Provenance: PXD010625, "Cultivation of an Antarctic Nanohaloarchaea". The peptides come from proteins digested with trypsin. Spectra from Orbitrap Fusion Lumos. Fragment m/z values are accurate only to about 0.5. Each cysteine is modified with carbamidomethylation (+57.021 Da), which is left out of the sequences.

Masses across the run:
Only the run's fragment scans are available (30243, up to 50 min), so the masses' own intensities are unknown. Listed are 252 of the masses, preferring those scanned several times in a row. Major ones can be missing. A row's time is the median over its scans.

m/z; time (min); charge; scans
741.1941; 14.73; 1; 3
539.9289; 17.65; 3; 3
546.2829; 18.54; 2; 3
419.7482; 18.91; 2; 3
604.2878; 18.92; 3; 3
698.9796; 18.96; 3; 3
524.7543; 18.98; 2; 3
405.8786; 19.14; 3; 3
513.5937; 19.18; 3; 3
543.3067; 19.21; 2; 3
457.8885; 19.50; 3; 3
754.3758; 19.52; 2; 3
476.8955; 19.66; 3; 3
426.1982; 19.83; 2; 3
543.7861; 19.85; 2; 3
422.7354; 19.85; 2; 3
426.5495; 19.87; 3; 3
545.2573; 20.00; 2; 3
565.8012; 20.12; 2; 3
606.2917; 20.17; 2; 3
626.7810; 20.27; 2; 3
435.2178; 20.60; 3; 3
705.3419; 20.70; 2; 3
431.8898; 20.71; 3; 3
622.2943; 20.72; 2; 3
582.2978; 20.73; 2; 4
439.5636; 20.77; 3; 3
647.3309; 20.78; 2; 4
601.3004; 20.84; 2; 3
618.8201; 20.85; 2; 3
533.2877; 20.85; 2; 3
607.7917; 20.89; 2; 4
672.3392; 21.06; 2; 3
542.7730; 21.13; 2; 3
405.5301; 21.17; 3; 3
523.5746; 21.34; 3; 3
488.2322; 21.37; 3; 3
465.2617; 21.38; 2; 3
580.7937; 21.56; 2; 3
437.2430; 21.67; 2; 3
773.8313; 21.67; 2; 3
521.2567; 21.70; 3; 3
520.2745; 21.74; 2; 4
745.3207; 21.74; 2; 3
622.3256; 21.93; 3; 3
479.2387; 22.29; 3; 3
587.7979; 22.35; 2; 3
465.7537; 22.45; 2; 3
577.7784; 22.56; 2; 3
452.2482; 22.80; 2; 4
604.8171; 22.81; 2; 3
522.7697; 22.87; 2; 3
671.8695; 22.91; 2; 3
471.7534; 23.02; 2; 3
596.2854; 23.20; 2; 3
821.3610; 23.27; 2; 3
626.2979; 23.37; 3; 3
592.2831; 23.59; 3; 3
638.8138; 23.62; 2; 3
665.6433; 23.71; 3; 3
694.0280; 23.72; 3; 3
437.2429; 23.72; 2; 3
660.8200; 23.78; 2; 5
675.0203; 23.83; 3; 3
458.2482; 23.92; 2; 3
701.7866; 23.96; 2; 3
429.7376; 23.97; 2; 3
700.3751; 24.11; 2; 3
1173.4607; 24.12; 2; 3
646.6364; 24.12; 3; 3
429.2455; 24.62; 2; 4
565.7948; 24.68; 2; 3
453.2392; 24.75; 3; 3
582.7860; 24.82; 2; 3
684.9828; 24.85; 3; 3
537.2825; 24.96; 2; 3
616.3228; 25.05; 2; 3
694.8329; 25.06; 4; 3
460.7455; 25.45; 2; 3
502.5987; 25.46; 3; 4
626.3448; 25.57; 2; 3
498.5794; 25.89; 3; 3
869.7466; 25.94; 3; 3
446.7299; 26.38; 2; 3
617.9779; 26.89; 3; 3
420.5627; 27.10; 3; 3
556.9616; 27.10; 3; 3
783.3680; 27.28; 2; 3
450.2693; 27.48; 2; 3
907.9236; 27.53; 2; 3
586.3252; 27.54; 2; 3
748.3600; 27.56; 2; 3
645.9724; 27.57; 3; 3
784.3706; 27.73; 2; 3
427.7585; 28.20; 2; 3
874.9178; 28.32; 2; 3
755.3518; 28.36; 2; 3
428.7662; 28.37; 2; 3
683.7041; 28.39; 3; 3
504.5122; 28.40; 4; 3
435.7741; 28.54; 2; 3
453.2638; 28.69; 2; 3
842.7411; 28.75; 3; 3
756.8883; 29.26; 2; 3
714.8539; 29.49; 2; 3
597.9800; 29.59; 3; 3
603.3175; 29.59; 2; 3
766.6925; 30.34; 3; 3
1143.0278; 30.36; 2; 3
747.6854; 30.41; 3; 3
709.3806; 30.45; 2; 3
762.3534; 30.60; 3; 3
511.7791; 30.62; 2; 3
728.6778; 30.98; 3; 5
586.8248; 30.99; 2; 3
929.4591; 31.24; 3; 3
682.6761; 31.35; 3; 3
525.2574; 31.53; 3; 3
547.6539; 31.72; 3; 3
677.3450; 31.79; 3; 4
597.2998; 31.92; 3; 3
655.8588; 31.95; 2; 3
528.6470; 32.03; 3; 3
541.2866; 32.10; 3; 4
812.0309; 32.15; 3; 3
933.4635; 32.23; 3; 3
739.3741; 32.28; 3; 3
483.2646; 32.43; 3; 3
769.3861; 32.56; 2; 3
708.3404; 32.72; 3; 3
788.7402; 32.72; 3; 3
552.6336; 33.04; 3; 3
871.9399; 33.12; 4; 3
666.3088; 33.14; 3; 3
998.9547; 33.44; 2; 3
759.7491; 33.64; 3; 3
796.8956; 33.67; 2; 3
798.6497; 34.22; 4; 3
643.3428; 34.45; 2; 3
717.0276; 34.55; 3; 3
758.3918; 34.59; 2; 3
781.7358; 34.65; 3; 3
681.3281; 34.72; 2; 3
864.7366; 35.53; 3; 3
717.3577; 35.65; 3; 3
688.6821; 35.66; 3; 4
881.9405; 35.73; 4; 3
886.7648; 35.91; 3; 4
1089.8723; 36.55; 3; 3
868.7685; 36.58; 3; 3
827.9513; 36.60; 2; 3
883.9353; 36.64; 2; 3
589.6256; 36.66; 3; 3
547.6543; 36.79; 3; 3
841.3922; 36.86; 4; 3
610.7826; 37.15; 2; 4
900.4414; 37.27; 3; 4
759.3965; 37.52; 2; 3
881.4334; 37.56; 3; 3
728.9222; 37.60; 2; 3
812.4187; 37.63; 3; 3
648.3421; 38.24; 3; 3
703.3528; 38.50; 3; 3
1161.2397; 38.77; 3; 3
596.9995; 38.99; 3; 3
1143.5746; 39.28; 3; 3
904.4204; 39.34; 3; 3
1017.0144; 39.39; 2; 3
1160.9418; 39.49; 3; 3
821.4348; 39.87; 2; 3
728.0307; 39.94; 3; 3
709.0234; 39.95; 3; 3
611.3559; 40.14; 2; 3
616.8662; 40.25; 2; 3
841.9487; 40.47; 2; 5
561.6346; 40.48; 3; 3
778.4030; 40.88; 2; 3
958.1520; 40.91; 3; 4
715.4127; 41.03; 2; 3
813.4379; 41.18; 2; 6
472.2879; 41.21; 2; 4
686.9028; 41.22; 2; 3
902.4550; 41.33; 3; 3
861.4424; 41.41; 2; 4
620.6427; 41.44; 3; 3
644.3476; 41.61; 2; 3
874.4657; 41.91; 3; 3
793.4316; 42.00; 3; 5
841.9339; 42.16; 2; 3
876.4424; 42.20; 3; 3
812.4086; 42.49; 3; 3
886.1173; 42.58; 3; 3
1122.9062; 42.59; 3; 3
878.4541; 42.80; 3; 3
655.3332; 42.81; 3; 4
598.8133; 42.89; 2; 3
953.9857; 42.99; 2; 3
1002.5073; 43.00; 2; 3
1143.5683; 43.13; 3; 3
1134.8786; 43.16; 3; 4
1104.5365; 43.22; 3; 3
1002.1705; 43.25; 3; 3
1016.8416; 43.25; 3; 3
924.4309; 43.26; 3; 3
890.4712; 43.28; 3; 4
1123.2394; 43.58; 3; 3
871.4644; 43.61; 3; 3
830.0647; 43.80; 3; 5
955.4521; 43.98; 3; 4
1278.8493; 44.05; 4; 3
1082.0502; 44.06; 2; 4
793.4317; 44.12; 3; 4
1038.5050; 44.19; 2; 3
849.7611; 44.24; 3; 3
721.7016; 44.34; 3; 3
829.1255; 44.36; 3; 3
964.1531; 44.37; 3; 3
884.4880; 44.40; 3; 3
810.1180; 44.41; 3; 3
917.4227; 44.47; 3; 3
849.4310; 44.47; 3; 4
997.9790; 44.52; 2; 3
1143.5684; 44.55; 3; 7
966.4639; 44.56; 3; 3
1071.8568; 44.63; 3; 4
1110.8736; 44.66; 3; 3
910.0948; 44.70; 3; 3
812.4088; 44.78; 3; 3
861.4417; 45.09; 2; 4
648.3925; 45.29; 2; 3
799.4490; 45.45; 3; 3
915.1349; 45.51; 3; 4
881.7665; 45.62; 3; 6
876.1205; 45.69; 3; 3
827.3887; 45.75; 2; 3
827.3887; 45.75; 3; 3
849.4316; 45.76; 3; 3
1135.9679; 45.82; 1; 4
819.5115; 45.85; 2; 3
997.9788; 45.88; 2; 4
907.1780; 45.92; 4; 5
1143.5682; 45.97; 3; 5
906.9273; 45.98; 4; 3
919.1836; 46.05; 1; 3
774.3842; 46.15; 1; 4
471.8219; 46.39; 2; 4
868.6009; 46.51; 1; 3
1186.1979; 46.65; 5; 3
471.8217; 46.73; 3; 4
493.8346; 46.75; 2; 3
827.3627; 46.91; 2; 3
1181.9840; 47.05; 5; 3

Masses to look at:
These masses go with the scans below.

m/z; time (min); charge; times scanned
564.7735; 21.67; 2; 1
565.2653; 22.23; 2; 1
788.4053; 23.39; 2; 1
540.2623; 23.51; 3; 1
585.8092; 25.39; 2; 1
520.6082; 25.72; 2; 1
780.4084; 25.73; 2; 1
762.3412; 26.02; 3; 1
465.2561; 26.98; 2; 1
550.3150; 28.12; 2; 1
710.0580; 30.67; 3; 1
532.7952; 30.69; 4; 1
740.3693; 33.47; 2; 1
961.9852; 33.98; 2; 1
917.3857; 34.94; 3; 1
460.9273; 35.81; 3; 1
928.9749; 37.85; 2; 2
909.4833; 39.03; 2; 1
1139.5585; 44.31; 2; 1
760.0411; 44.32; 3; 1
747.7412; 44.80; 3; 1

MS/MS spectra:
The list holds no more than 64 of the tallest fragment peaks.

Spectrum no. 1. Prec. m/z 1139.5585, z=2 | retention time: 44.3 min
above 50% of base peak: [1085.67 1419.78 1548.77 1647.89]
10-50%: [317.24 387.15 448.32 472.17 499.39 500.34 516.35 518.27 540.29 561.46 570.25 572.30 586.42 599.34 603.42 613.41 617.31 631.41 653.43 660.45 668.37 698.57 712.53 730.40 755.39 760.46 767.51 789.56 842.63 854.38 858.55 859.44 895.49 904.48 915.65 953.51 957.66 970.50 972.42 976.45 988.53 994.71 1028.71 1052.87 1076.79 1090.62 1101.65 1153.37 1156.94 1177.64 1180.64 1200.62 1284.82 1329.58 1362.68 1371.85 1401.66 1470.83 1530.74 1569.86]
Possible peptides:
* LSMADLVEGGQSWDEVLMLGK | 99%
Fragment assignments: 317.24 y3; 448.32 y4; 561.46 y5; 660.45 y6; 789.56 y7; 904.48 y8; 1090.62 y9; 1177.64 y10; 653.43 y11^2+; 1362.68 y12; 1419.78 y13; 1548.77 y14; 1647.89 y15; 518.27 b5; 631.41 b6; 730.40 b7; 859.44 b8; 1101.65 b11; 1530.74 y14-H2O; 500.34 b5-H2O; 613.41 b6-H2O; 603.42 a6

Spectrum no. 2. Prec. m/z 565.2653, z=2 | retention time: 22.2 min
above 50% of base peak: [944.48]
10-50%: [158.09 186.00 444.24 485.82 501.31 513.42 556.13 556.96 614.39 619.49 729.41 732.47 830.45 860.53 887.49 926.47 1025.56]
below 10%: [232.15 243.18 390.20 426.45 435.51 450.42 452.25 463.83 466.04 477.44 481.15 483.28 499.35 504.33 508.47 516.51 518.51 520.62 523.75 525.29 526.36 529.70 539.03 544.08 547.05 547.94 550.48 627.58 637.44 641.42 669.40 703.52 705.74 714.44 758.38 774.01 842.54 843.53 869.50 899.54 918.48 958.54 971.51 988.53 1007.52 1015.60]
Possible peptides:
* NAGGTDLGPN[Deamidated]GR | 95%
Fragment assignments: 232.15 y2; 444.24 y4; 501.31 y5; 614.39 y6; 729.41 y7; 830.45 y8; 887.49 y9; 944.48 y10; 1015.60 y11; 186.00 b2; 243.18 b3; 483.28 y5-H2O; 869.50 y9-H2O; 926.47 y10-H2O; 669.40 b8-NH3; 158.09 a2 or y1-NH3; 556.13 precursor-H2O^2+

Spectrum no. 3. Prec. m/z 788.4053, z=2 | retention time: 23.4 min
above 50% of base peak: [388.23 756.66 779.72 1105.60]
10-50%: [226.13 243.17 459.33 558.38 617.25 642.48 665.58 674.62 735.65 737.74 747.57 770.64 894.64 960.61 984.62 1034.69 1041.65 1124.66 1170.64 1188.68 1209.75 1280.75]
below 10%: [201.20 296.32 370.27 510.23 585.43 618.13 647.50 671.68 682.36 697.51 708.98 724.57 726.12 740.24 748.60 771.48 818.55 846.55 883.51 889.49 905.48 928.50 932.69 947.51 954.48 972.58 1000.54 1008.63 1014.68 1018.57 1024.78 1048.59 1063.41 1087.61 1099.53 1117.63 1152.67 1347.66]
Possible peptides:
* EVNKGTEM[Oxidation]IVAPGSK | 99%
Fragment assignments: 388.23 y4; 459.33 y5; 558.38 y6; 818.55 y8; 947.51 y9; 1048.59 y10; 1105.60 y11; 1347.66 y13; 674.62 y13^2+; 905.48 b8; 1018.57 b9; 1117.63 b10; 1188.68 b11; 370.27 y4-H2O; 1087.61 y11-H2O; 665.58 y13-H2O^2+; 510.23 b5-H2O; 1000.54 b9-H2O; 1099.53 b10-H2O; 1170.64 b11-H2O; 201.20 a2; 779.72 precursor-H2O^2+

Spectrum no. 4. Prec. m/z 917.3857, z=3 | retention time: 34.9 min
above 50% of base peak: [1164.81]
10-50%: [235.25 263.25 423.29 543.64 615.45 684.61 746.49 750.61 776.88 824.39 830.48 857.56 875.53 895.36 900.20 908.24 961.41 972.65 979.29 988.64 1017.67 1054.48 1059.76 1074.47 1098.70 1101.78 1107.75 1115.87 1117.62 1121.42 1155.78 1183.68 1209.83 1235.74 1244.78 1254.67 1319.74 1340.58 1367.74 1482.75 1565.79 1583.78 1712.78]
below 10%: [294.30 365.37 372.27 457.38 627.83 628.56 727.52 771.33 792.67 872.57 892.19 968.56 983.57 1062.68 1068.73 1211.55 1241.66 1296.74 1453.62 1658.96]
Possible peptides:
* VYCPNCDEETDIHEIEMSYAFK | 99%
Fragment assignments: 294.30 y2; 365.37 y3; 615.45 y5; 746.49 y6; 875.53 y7; 988.64 y8; 1117.62 y9; 1254.67 y10; 627.83 y10^2+; 1367.74 y11; 684.61 y11^2+; 1482.75 y12; 1583.78 y13; 792.67 y13^2+; 1712.78 y14; 979.29 y16^2+; 1164.81 y19^2+; 776.88 y19^3+; 1244.78 y20^2+; 263.25 b2; 423.29 b3; 1068.73 b17^2+; 1565.79 y13-H2O; 1235.74 y20-H2O^2+; 235.25 a2

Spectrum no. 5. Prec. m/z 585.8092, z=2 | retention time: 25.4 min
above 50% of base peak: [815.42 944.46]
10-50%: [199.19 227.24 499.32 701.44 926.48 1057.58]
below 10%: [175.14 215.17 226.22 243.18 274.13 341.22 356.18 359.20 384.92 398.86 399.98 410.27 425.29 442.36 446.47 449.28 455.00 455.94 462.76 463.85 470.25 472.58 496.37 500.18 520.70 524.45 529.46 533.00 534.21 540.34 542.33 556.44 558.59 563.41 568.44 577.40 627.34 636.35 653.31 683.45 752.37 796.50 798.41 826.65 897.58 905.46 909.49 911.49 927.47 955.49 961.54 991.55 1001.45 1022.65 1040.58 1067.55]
Possible peptides:
* LLENDSGPAVR | 99%
Fragment assignments: 175.14 y1; 442.36 y4; 499.32 y5; 701.44 y7; 815.42 y8; 944.46 y9; 1057.58 y10; 529.46 y10^2+; 227.24 b2; 356.18 b3; 568.44 y6-H2O; 926.48 y9-H2O; 1040.58 y10-NH3; 199.19 a2; 500.18 y5 isotope

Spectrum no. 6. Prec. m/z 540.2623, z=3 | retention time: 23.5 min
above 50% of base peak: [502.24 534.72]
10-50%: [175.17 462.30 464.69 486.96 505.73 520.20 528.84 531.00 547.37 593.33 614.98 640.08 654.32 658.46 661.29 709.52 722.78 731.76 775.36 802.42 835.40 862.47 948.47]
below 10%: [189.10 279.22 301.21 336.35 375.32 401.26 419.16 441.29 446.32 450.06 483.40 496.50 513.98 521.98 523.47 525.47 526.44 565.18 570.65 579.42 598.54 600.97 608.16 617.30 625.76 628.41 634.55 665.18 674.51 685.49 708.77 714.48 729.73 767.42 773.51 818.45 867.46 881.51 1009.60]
Possible peptides:
* DRRNELNQMASER | 99%
Fragment assignments: 175.17 y1; 462.30 y4; 593.33 y5; 835.40 y7; 948.47 y8; 674.51 y11^2+; 502.24 y12^3+; 336.35 b5^2+; 513.98 b8^2+; 579.42 b9^2+; 614.98 b10^2+; 658.46 b11^2+; 722.78 b12^2+; 654.32 b5-NH3; 767.42 b6-NH3; 881.51 b7-NH3

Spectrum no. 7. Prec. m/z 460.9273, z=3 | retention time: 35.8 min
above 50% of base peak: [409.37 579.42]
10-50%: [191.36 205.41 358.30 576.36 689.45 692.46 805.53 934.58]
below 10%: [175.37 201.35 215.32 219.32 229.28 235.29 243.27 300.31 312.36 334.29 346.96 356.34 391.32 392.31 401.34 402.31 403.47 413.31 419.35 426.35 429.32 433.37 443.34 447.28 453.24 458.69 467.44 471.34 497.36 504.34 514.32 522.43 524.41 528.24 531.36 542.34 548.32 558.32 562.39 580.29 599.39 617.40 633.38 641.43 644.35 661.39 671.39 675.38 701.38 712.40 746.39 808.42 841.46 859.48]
Possible peptides:
* FADLELIGIPHR | 99%
Fragment assignments: 312.36 y2; 409.37 y3; 205.41 y3^2+; 522.43 y4; 579.42 y5; 692.46 y6; 346.96 y6^2+; 805.53 y7; 934.58 y8; 524.41 y9^2+; 617.40 y11^2+; 219.32 b2; 334.29 b3; 447.28 b4; 576.36 b5; 689.45 b6; 859.48 b8; 391.32 y3-H2O; 392.31 y3-NH3; 504.34 y4-H2O; 562.39 y5-NH3; 429.32 b4-H2O; 558.32 b5-H2O; 671.39 b6-H2O; 580.29 y5 isotope

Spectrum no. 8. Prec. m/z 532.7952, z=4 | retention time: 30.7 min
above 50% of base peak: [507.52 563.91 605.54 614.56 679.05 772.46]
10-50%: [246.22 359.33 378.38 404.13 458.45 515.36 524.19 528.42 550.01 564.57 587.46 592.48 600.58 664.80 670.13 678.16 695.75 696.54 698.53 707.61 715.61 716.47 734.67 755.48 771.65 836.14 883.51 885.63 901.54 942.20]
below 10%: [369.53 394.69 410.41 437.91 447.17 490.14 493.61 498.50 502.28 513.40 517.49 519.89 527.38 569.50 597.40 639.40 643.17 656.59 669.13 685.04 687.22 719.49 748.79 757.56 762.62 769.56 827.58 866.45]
Possible peptides:
* RIETVREELTEGQEVLVK | 99%
Fragment assignments: 246.22 y2; 359.33 y3; 458.45 y4; 587.46 y5; 715.61 y6; 772.46 y7; 901.54 y8; 755.48 b6; 378.38 b6^2+; 507.52 b8^2+; 563.91 b9^2+; 614.56 b10^2+; 679.05 b11^2+; 707.61 b12^2+; 771.65 b13^2+; 836.14 b14^2+; 885.63 b15^2+; 942.20 b16^2+; 883.51 y8-H2O; 866.45 b7-H2O; 605.54 b10-H2O^2+; 670.13 b11-H2O^2+; 762.62 b13-H2O^2+; 698.53 b12-H2O^2+ or y6-NH3; 528.42 precursor-H2O^4+; 716.47 y6 isotope

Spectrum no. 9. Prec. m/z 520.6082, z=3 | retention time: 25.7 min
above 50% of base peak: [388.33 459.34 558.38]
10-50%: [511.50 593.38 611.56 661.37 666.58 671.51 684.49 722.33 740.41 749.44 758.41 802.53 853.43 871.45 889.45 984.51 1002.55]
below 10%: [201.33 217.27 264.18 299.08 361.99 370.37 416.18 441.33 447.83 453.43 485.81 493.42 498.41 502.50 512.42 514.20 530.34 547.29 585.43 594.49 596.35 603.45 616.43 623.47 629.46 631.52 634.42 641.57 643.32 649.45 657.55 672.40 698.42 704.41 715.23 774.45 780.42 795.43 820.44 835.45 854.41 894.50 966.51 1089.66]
Relative to scan 3, this peptide measures about 15.99 Da lighter. Shared peaks include that scan's y4, y5 and y6. Moved by the same mass, divided by the ion's charge: scan 3's b8 to 889.45, b9 to 1002.55, y8 to 802.53, y11 to 1089.66, y13^2+ to 666.58.
Possible peptides:
* EVNKGTEMIVAPGSK | 99%
Fragment assignments: 388.33 y4; 459.34 y5; 558.38 y6; 671.51 y7; 802.53 y8; 1089.66 y11; 666.58 y13^2+; 629.46 b6; 758.41 b7; 889.45 b8; 1002.55 b9; 441.33 y5-H2O; 740.41 b7-H2O; 871.45 b8-H2O; 984.51 b9-H2O; 672.40 y7 isotope

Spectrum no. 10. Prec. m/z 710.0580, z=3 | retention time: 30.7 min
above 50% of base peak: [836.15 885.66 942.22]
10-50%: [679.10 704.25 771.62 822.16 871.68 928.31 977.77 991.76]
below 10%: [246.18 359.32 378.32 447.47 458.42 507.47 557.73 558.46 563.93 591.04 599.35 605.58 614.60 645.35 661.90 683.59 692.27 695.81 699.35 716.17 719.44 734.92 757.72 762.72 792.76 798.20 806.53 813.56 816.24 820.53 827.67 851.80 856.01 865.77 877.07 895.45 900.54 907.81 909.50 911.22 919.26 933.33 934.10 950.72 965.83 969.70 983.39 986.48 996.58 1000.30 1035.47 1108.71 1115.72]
Same neutral mass as scan 8, at another charge and at about the same time. Recurring here: that scan's b11^2+, b13^2+, b14^2+, b15^2+, b16^2+, y2, y3 and y4.
Possible peptides:
* RIETVREELTEGQEVLVK | 99%
Fragment assignments: 246.18 y2; 359.32 y3; 458.42 y4; 1115.72 y10; 865.77 y15^2+; 986.48 y17^2+; 507.47 b8^2+; 563.93 b9^2+; 679.10 b11^2+; 771.62 b13^2+; 836.15 b14^2+; 885.66 b15^2+; 942.22 b16^2+; 991.76 b17^2+; 977.77 y17-H2O^2+; 996.58 b8-NH3; 704.25 precursor-H2O^3+

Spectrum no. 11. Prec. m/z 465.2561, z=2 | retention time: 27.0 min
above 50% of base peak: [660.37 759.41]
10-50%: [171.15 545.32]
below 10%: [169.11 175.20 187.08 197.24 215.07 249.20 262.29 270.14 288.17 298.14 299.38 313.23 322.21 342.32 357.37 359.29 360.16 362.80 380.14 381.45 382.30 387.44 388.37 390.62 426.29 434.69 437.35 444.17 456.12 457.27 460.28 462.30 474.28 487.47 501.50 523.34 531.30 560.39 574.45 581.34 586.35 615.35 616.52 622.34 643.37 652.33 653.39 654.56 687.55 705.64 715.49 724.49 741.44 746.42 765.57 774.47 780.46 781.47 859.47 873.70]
Possible peptides:
* AVVDADALR | 99%
Fragment assignments: 175.20 y1; 359.29 y3; 474.28 y4; 545.32 y5; 660.37 y6; 759.41 y7; 171.15 b2; 360.16 y3 isotope

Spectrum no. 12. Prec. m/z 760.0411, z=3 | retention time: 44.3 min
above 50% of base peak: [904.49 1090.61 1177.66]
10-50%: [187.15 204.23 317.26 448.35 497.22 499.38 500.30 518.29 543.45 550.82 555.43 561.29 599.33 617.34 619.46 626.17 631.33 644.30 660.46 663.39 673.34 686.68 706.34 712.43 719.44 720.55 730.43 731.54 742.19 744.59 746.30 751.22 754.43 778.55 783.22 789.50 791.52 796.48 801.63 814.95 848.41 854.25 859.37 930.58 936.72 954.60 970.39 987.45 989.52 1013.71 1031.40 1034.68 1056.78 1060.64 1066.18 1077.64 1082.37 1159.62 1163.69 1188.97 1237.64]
The same neutral mass as scan 1, at another charge and at about the same time. Shared peaks include scan 1's y3, y4, y5, y6, y7, y8, y9 and y10.
Possible peptides:
* LSMADLVEGGQSWDEVLMLGK | 99%
Fragment assignments: 204.23 y2; 317.26 y3; 448.35 y4; 561.29 y5; 660.46 y6; 789.50 y7; 904.49 y8; 1090.61 y9; 1177.66 y10; 518.29 b5; 631.33 b6; 730.43 b7; 187.15 y2-NH3; 1159.62 y10-H2O; 500.30 b5-H2O; 712.43 b7-H2O; 859.37 b8 or b16^2+; 754.43 precursor-H2O^3+; 731.54 b7 isotope

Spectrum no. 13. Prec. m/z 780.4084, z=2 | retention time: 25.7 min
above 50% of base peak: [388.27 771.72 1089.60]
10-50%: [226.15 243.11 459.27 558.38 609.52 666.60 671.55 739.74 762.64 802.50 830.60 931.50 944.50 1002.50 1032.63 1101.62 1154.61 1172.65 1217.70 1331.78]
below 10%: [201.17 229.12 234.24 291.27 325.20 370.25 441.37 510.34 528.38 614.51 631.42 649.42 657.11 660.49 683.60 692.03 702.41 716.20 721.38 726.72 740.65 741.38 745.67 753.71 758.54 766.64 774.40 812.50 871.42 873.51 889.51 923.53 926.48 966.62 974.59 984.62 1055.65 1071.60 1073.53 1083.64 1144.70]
The same neutral mass as scan 9, in a different charge state and at about the same time. Recurring here: scan 9's b9, y4, y5, y6, y7, y8, y11 and y13^2+.
Possible peptides:
* EVNKGTEMIVAPGSK | 99%
Fragment assignments: 234.24 y2; 291.27 y3; 388.27 y4; 459.27 y5; 558.38 y6; 671.55 y7; 802.50 y8; 931.50 y9; 1032.63 y10; 1089.60 y11; 1217.70 y12; 609.52 y12^2+; 1331.78 y13; 666.60 y13^2+; 229.12 b2; 528.38 b5; 758.54 b7; 889.51 b8; 1002.50 b9; 1101.62 b10; 1172.65 b11; 370.25 y4-H2O; 441.37 y5-H2O; 1071.60 y11-H2O; 325.20 b3-H2O; 510.34 b5-H2O; 741.38 b7-NH3; 871.42 b8-H2O; 984.62 b9-H2O; 1083.64 b10-H2O; 1154.61 b11-H2O; 201.17 a2; 974.59 a9; 1073.53 a10; 1144.70 a11; 771.72 precursor-H2O^2+

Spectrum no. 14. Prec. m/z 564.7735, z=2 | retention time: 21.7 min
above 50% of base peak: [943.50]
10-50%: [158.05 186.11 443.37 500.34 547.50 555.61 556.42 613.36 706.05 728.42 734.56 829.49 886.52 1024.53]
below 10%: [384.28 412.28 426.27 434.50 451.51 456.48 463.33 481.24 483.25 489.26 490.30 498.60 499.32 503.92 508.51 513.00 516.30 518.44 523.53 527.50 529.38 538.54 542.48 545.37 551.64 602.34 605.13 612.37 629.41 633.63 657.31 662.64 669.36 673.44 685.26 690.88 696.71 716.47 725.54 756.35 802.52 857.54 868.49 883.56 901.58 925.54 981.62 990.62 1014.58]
Possible peptides:
* NAGGTDLGPNGR | 99%
Fragment assignments: 443.37 y4; 500.34 y5; 613.36 y6; 728.42 y7; 829.49 y8; 886.52 y9; 943.50 y10; 1014.58 y11; 186.11 b2; 516.30 b6; 629.41 b7; 426.27 y4-NH3; 483.25 y5-NH3; 868.49 y9-H2O; 925.54 y10-H2O; 384.28 b5-NH3; 612.37 b7-NH3; 669.36 b8-NH3; 158.05 a2 or y1-NH3; 555.61 precursor-H2O^2+

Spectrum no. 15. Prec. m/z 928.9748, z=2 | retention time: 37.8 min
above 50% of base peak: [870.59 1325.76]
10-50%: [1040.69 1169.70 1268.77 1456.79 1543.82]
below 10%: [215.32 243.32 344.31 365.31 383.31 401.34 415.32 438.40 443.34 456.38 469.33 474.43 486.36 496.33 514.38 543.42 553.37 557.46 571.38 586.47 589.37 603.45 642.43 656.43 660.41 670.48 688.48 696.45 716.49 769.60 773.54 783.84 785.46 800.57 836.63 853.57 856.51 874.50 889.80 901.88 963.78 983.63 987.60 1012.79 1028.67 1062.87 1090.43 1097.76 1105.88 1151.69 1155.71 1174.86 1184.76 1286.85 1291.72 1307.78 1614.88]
Possible peptides:
* ELASMGVEGIPGLEGIER | 99%
Fragment assignments: 474.43 y4; 603.45 y5; 716.49 y6; 773.54 y7; 870.59 y8; 983.63 y9; 1040.69 y10; 1169.70 y11; 1268.77 y12; 1325.76 y13; 1456.79 y14; 1543.82 y15; 1614.88 y16; 243.32 b2; 401.34 b4; 589.37 b6; 688.48 b7; 874.50 b9; 987.60 b10; 456.38 y4-H2O; 853.57 y8-NH3; 1151.69 y11-H2O; 1307.78 y13-H2O; 383.31 b4-H2O; 514.38 b5-H2O; 571.38 b6-H2O; 670.48 b7-H2O; 856.51 b9-H2O; 215.32 a2; 660.41 a7

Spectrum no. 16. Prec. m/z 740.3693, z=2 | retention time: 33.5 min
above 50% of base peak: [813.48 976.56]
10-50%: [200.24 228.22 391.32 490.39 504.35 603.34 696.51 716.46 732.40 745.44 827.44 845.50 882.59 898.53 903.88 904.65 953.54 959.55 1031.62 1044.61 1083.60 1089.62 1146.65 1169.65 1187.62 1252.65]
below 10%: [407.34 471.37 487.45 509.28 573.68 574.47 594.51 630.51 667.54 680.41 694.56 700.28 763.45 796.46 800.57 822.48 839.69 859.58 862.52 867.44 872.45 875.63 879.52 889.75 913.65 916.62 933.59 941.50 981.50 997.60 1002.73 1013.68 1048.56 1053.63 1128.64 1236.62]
Possible peptides:
* NLYIYPPEPSMR | 90%
Fragment assignments: 490.39 y4; 716.46 y6; 813.48 y7; 407.34 y7^2+; 976.56 y8; 1089.62 y9; 1252.65 y10; 228.22 b2; 391.32 b3; 504.35 b4; 667.54 b5; 796.46 y7-NH3; 959.55 y8-NH3; 487.45 b4-NH3; 200.24 a2; 1146.65 a10

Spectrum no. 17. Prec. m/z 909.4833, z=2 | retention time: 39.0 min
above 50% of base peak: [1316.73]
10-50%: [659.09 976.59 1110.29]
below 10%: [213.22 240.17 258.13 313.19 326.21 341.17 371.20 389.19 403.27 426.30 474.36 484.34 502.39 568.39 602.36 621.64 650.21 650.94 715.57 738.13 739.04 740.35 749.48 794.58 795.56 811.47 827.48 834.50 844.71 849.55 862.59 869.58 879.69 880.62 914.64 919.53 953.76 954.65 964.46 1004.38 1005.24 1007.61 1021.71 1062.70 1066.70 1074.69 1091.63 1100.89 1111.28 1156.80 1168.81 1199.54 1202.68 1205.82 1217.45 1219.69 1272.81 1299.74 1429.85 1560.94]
Possible peptides:
* GVTMLPQDGGIFGGLTVR | 99%
Fragment assignments: 602.36 y6; 749.48 y7; 862.59 y8; 919.53 y9; 976.59 y10; 1091.63 y11; 1219.69 y12; 1316.73 y13; 659.09 y13^2+; 1429.85 y14; 715.57 y14^2+; 258.13 b3; 389.19 b4; 502.39 b5; 1299.74 y13-NH3; 240.17 b3-H2O; 371.20 b4-H2O; 474.36 a5

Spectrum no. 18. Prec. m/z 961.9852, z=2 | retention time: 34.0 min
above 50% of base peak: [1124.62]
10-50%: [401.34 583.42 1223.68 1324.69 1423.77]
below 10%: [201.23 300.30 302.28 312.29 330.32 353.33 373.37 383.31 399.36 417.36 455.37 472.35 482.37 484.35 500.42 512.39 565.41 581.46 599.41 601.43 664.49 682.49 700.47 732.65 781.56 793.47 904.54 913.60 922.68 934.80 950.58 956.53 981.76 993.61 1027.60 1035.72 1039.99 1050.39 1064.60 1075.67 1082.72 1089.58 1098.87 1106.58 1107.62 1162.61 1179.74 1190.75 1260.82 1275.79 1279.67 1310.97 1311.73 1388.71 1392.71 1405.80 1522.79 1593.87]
Possible peptides:
* VTEAVVTVPAYFNDNQR | 99%
Fragment assignments: 417.36 y3; 793.47 y6; 956.53 y7; 1027.60 y8; 1124.62 y9; 1223.68 y10; 1324.69 y11; 1423.77 y12; 1522.79 y13; 1593.87 y14; 201.23 b2; 330.32 b3; 401.34 b4; 500.42 b5; 599.41 b6; 700.47 b7; 1106.58 y9-H2O; 1107.62 y9-NH3; 1405.80 y12-H2O; 312.29 b3-H2O; 383.31 b4-H2O; 482.37 b5-H2O; 581.46 b6-H2O; 682.49 b7-H2O; 781.56 b8-H2O; 950.58 b10-NH3; 302.28 a3; 472.35 a5

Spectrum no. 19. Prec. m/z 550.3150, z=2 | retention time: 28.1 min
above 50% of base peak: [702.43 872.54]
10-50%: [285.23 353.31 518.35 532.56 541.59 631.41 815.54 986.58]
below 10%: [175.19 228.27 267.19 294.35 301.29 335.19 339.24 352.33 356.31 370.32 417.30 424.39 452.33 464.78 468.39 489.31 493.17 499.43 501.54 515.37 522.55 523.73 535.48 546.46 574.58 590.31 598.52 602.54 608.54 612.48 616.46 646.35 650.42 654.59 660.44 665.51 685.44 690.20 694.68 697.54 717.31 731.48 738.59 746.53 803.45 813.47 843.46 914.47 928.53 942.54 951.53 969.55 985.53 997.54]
Possible peptides:
* LNGIALTQNR | 99%
Fragment assignments: 175.19 y1; 417.30 y3; 518.35 y4; 631.41 y5; 702.43 y6; 815.54 y7; 872.54 y8; 986.58 y9; 228.27 b2; 285.23 b3; 685.44 y6-NH3; 969.55 y9-NH3; 267.19 b3-H2O; 452.33 b5-NH3; 665.51 b7-H2O; 370.32 a4; 541.59 precursor-H2O^2+

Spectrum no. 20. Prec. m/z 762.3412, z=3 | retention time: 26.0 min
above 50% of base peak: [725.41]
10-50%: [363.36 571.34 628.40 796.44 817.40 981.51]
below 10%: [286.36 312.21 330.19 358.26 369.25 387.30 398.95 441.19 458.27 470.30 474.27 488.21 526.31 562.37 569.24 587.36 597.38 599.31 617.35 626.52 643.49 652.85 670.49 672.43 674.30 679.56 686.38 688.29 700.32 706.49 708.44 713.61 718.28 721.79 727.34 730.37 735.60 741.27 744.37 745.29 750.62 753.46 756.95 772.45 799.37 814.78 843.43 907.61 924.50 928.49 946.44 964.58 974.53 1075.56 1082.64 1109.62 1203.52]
Possible peptides:
* EAEEQMVEEQTGQAPGPGGQGR | 99%
Fragment assignments: 474.27 y5; 571.34 y6; 628.40 y7; 725.41 y8; 363.36 y8^2+; 796.44 y9; 924.50 y10; 981.51 y11; 1082.64 y12; 670.49 y14^2+; 330.19 b3; 587.36 b5; 718.28 b6; 817.40 b7; 946.44 b8; 1075.56 b9; 1203.52 b10; 652.85 b11^2+; 708.44 y8-NH3; 312.21 b3-H2O; 441.19 b4-H2O; 569.24 b5-H2O; 700.32 b6-H2O; 799.37 b7-H2O

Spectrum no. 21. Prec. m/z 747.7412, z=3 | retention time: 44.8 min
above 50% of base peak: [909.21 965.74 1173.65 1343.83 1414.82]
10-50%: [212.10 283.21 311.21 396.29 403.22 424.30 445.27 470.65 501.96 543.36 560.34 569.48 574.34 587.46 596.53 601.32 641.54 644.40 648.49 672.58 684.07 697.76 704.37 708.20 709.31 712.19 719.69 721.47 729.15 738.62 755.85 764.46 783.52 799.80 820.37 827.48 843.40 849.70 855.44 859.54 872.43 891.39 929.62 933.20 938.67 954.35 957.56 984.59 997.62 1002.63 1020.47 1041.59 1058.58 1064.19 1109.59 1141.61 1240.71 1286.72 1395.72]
Possible peptides:
* GGPVLMSAIAGIDQALWDIKGK isolated at M+1 | 99%
Fragment assignments: 445.27 y4; 560.34 y5; 859.54 y7; 1058.58 y9; 1173.65 y10; 587.46 y10^2+; 1286.72 y11; 1343.83 y12; 672.58 y12^2+; 1414.82 y13; 708.20 y13^2+; 764.46 y14^2+; 799.80 y15^2+; 843.40 y16^2+; 909.21 y17^2+; 965.74 y18^2+; 212.10 b3; 311.21 b4; 424.30 b5; 543.36 y5-NH3; 1041.59 y9-NH3; 283.21 a4; 396.29 a5

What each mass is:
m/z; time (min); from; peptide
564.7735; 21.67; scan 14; NAGGTDLGPNGR
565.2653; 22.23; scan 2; NAGGTDLGPN[Deamidated]GR
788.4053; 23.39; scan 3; EVNKGTEM[Oxidation]IVAPGSK
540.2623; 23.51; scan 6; DRRNELNQMASER
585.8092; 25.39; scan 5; LLENDSGPAVR
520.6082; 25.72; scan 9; EVNKGTEMIVAPGSK
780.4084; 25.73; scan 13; EVNKGTEMIVAPGSK
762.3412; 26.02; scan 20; EAEEQMVEEQTGQAPGPGGQGR
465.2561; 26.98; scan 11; AVVDADALR
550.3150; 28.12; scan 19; LNGIALTQNR
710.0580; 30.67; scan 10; RIETVREELTEGQEVLVK
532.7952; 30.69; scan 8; RIETVREELTEGQEVLVK
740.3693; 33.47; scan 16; NLYIYPPEPSMR
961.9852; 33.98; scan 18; VTEAVVTVPAYFNDNQR
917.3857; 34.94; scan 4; VYCPNCDEETDIHEIEMSYAFK
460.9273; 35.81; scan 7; FADLELIGIPHR
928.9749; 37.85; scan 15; ELASMGVEGIPGLEGIER
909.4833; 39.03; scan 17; GVTMLPQDGGIFGGLTVR
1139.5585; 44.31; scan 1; LSMADLVEGGQSWDEVLMLGK
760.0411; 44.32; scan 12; LSMADLVEGGQSWDEVLMLGK
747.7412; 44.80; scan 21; GGPVLMSAIAGIDQALWDIKGK isolated at M+1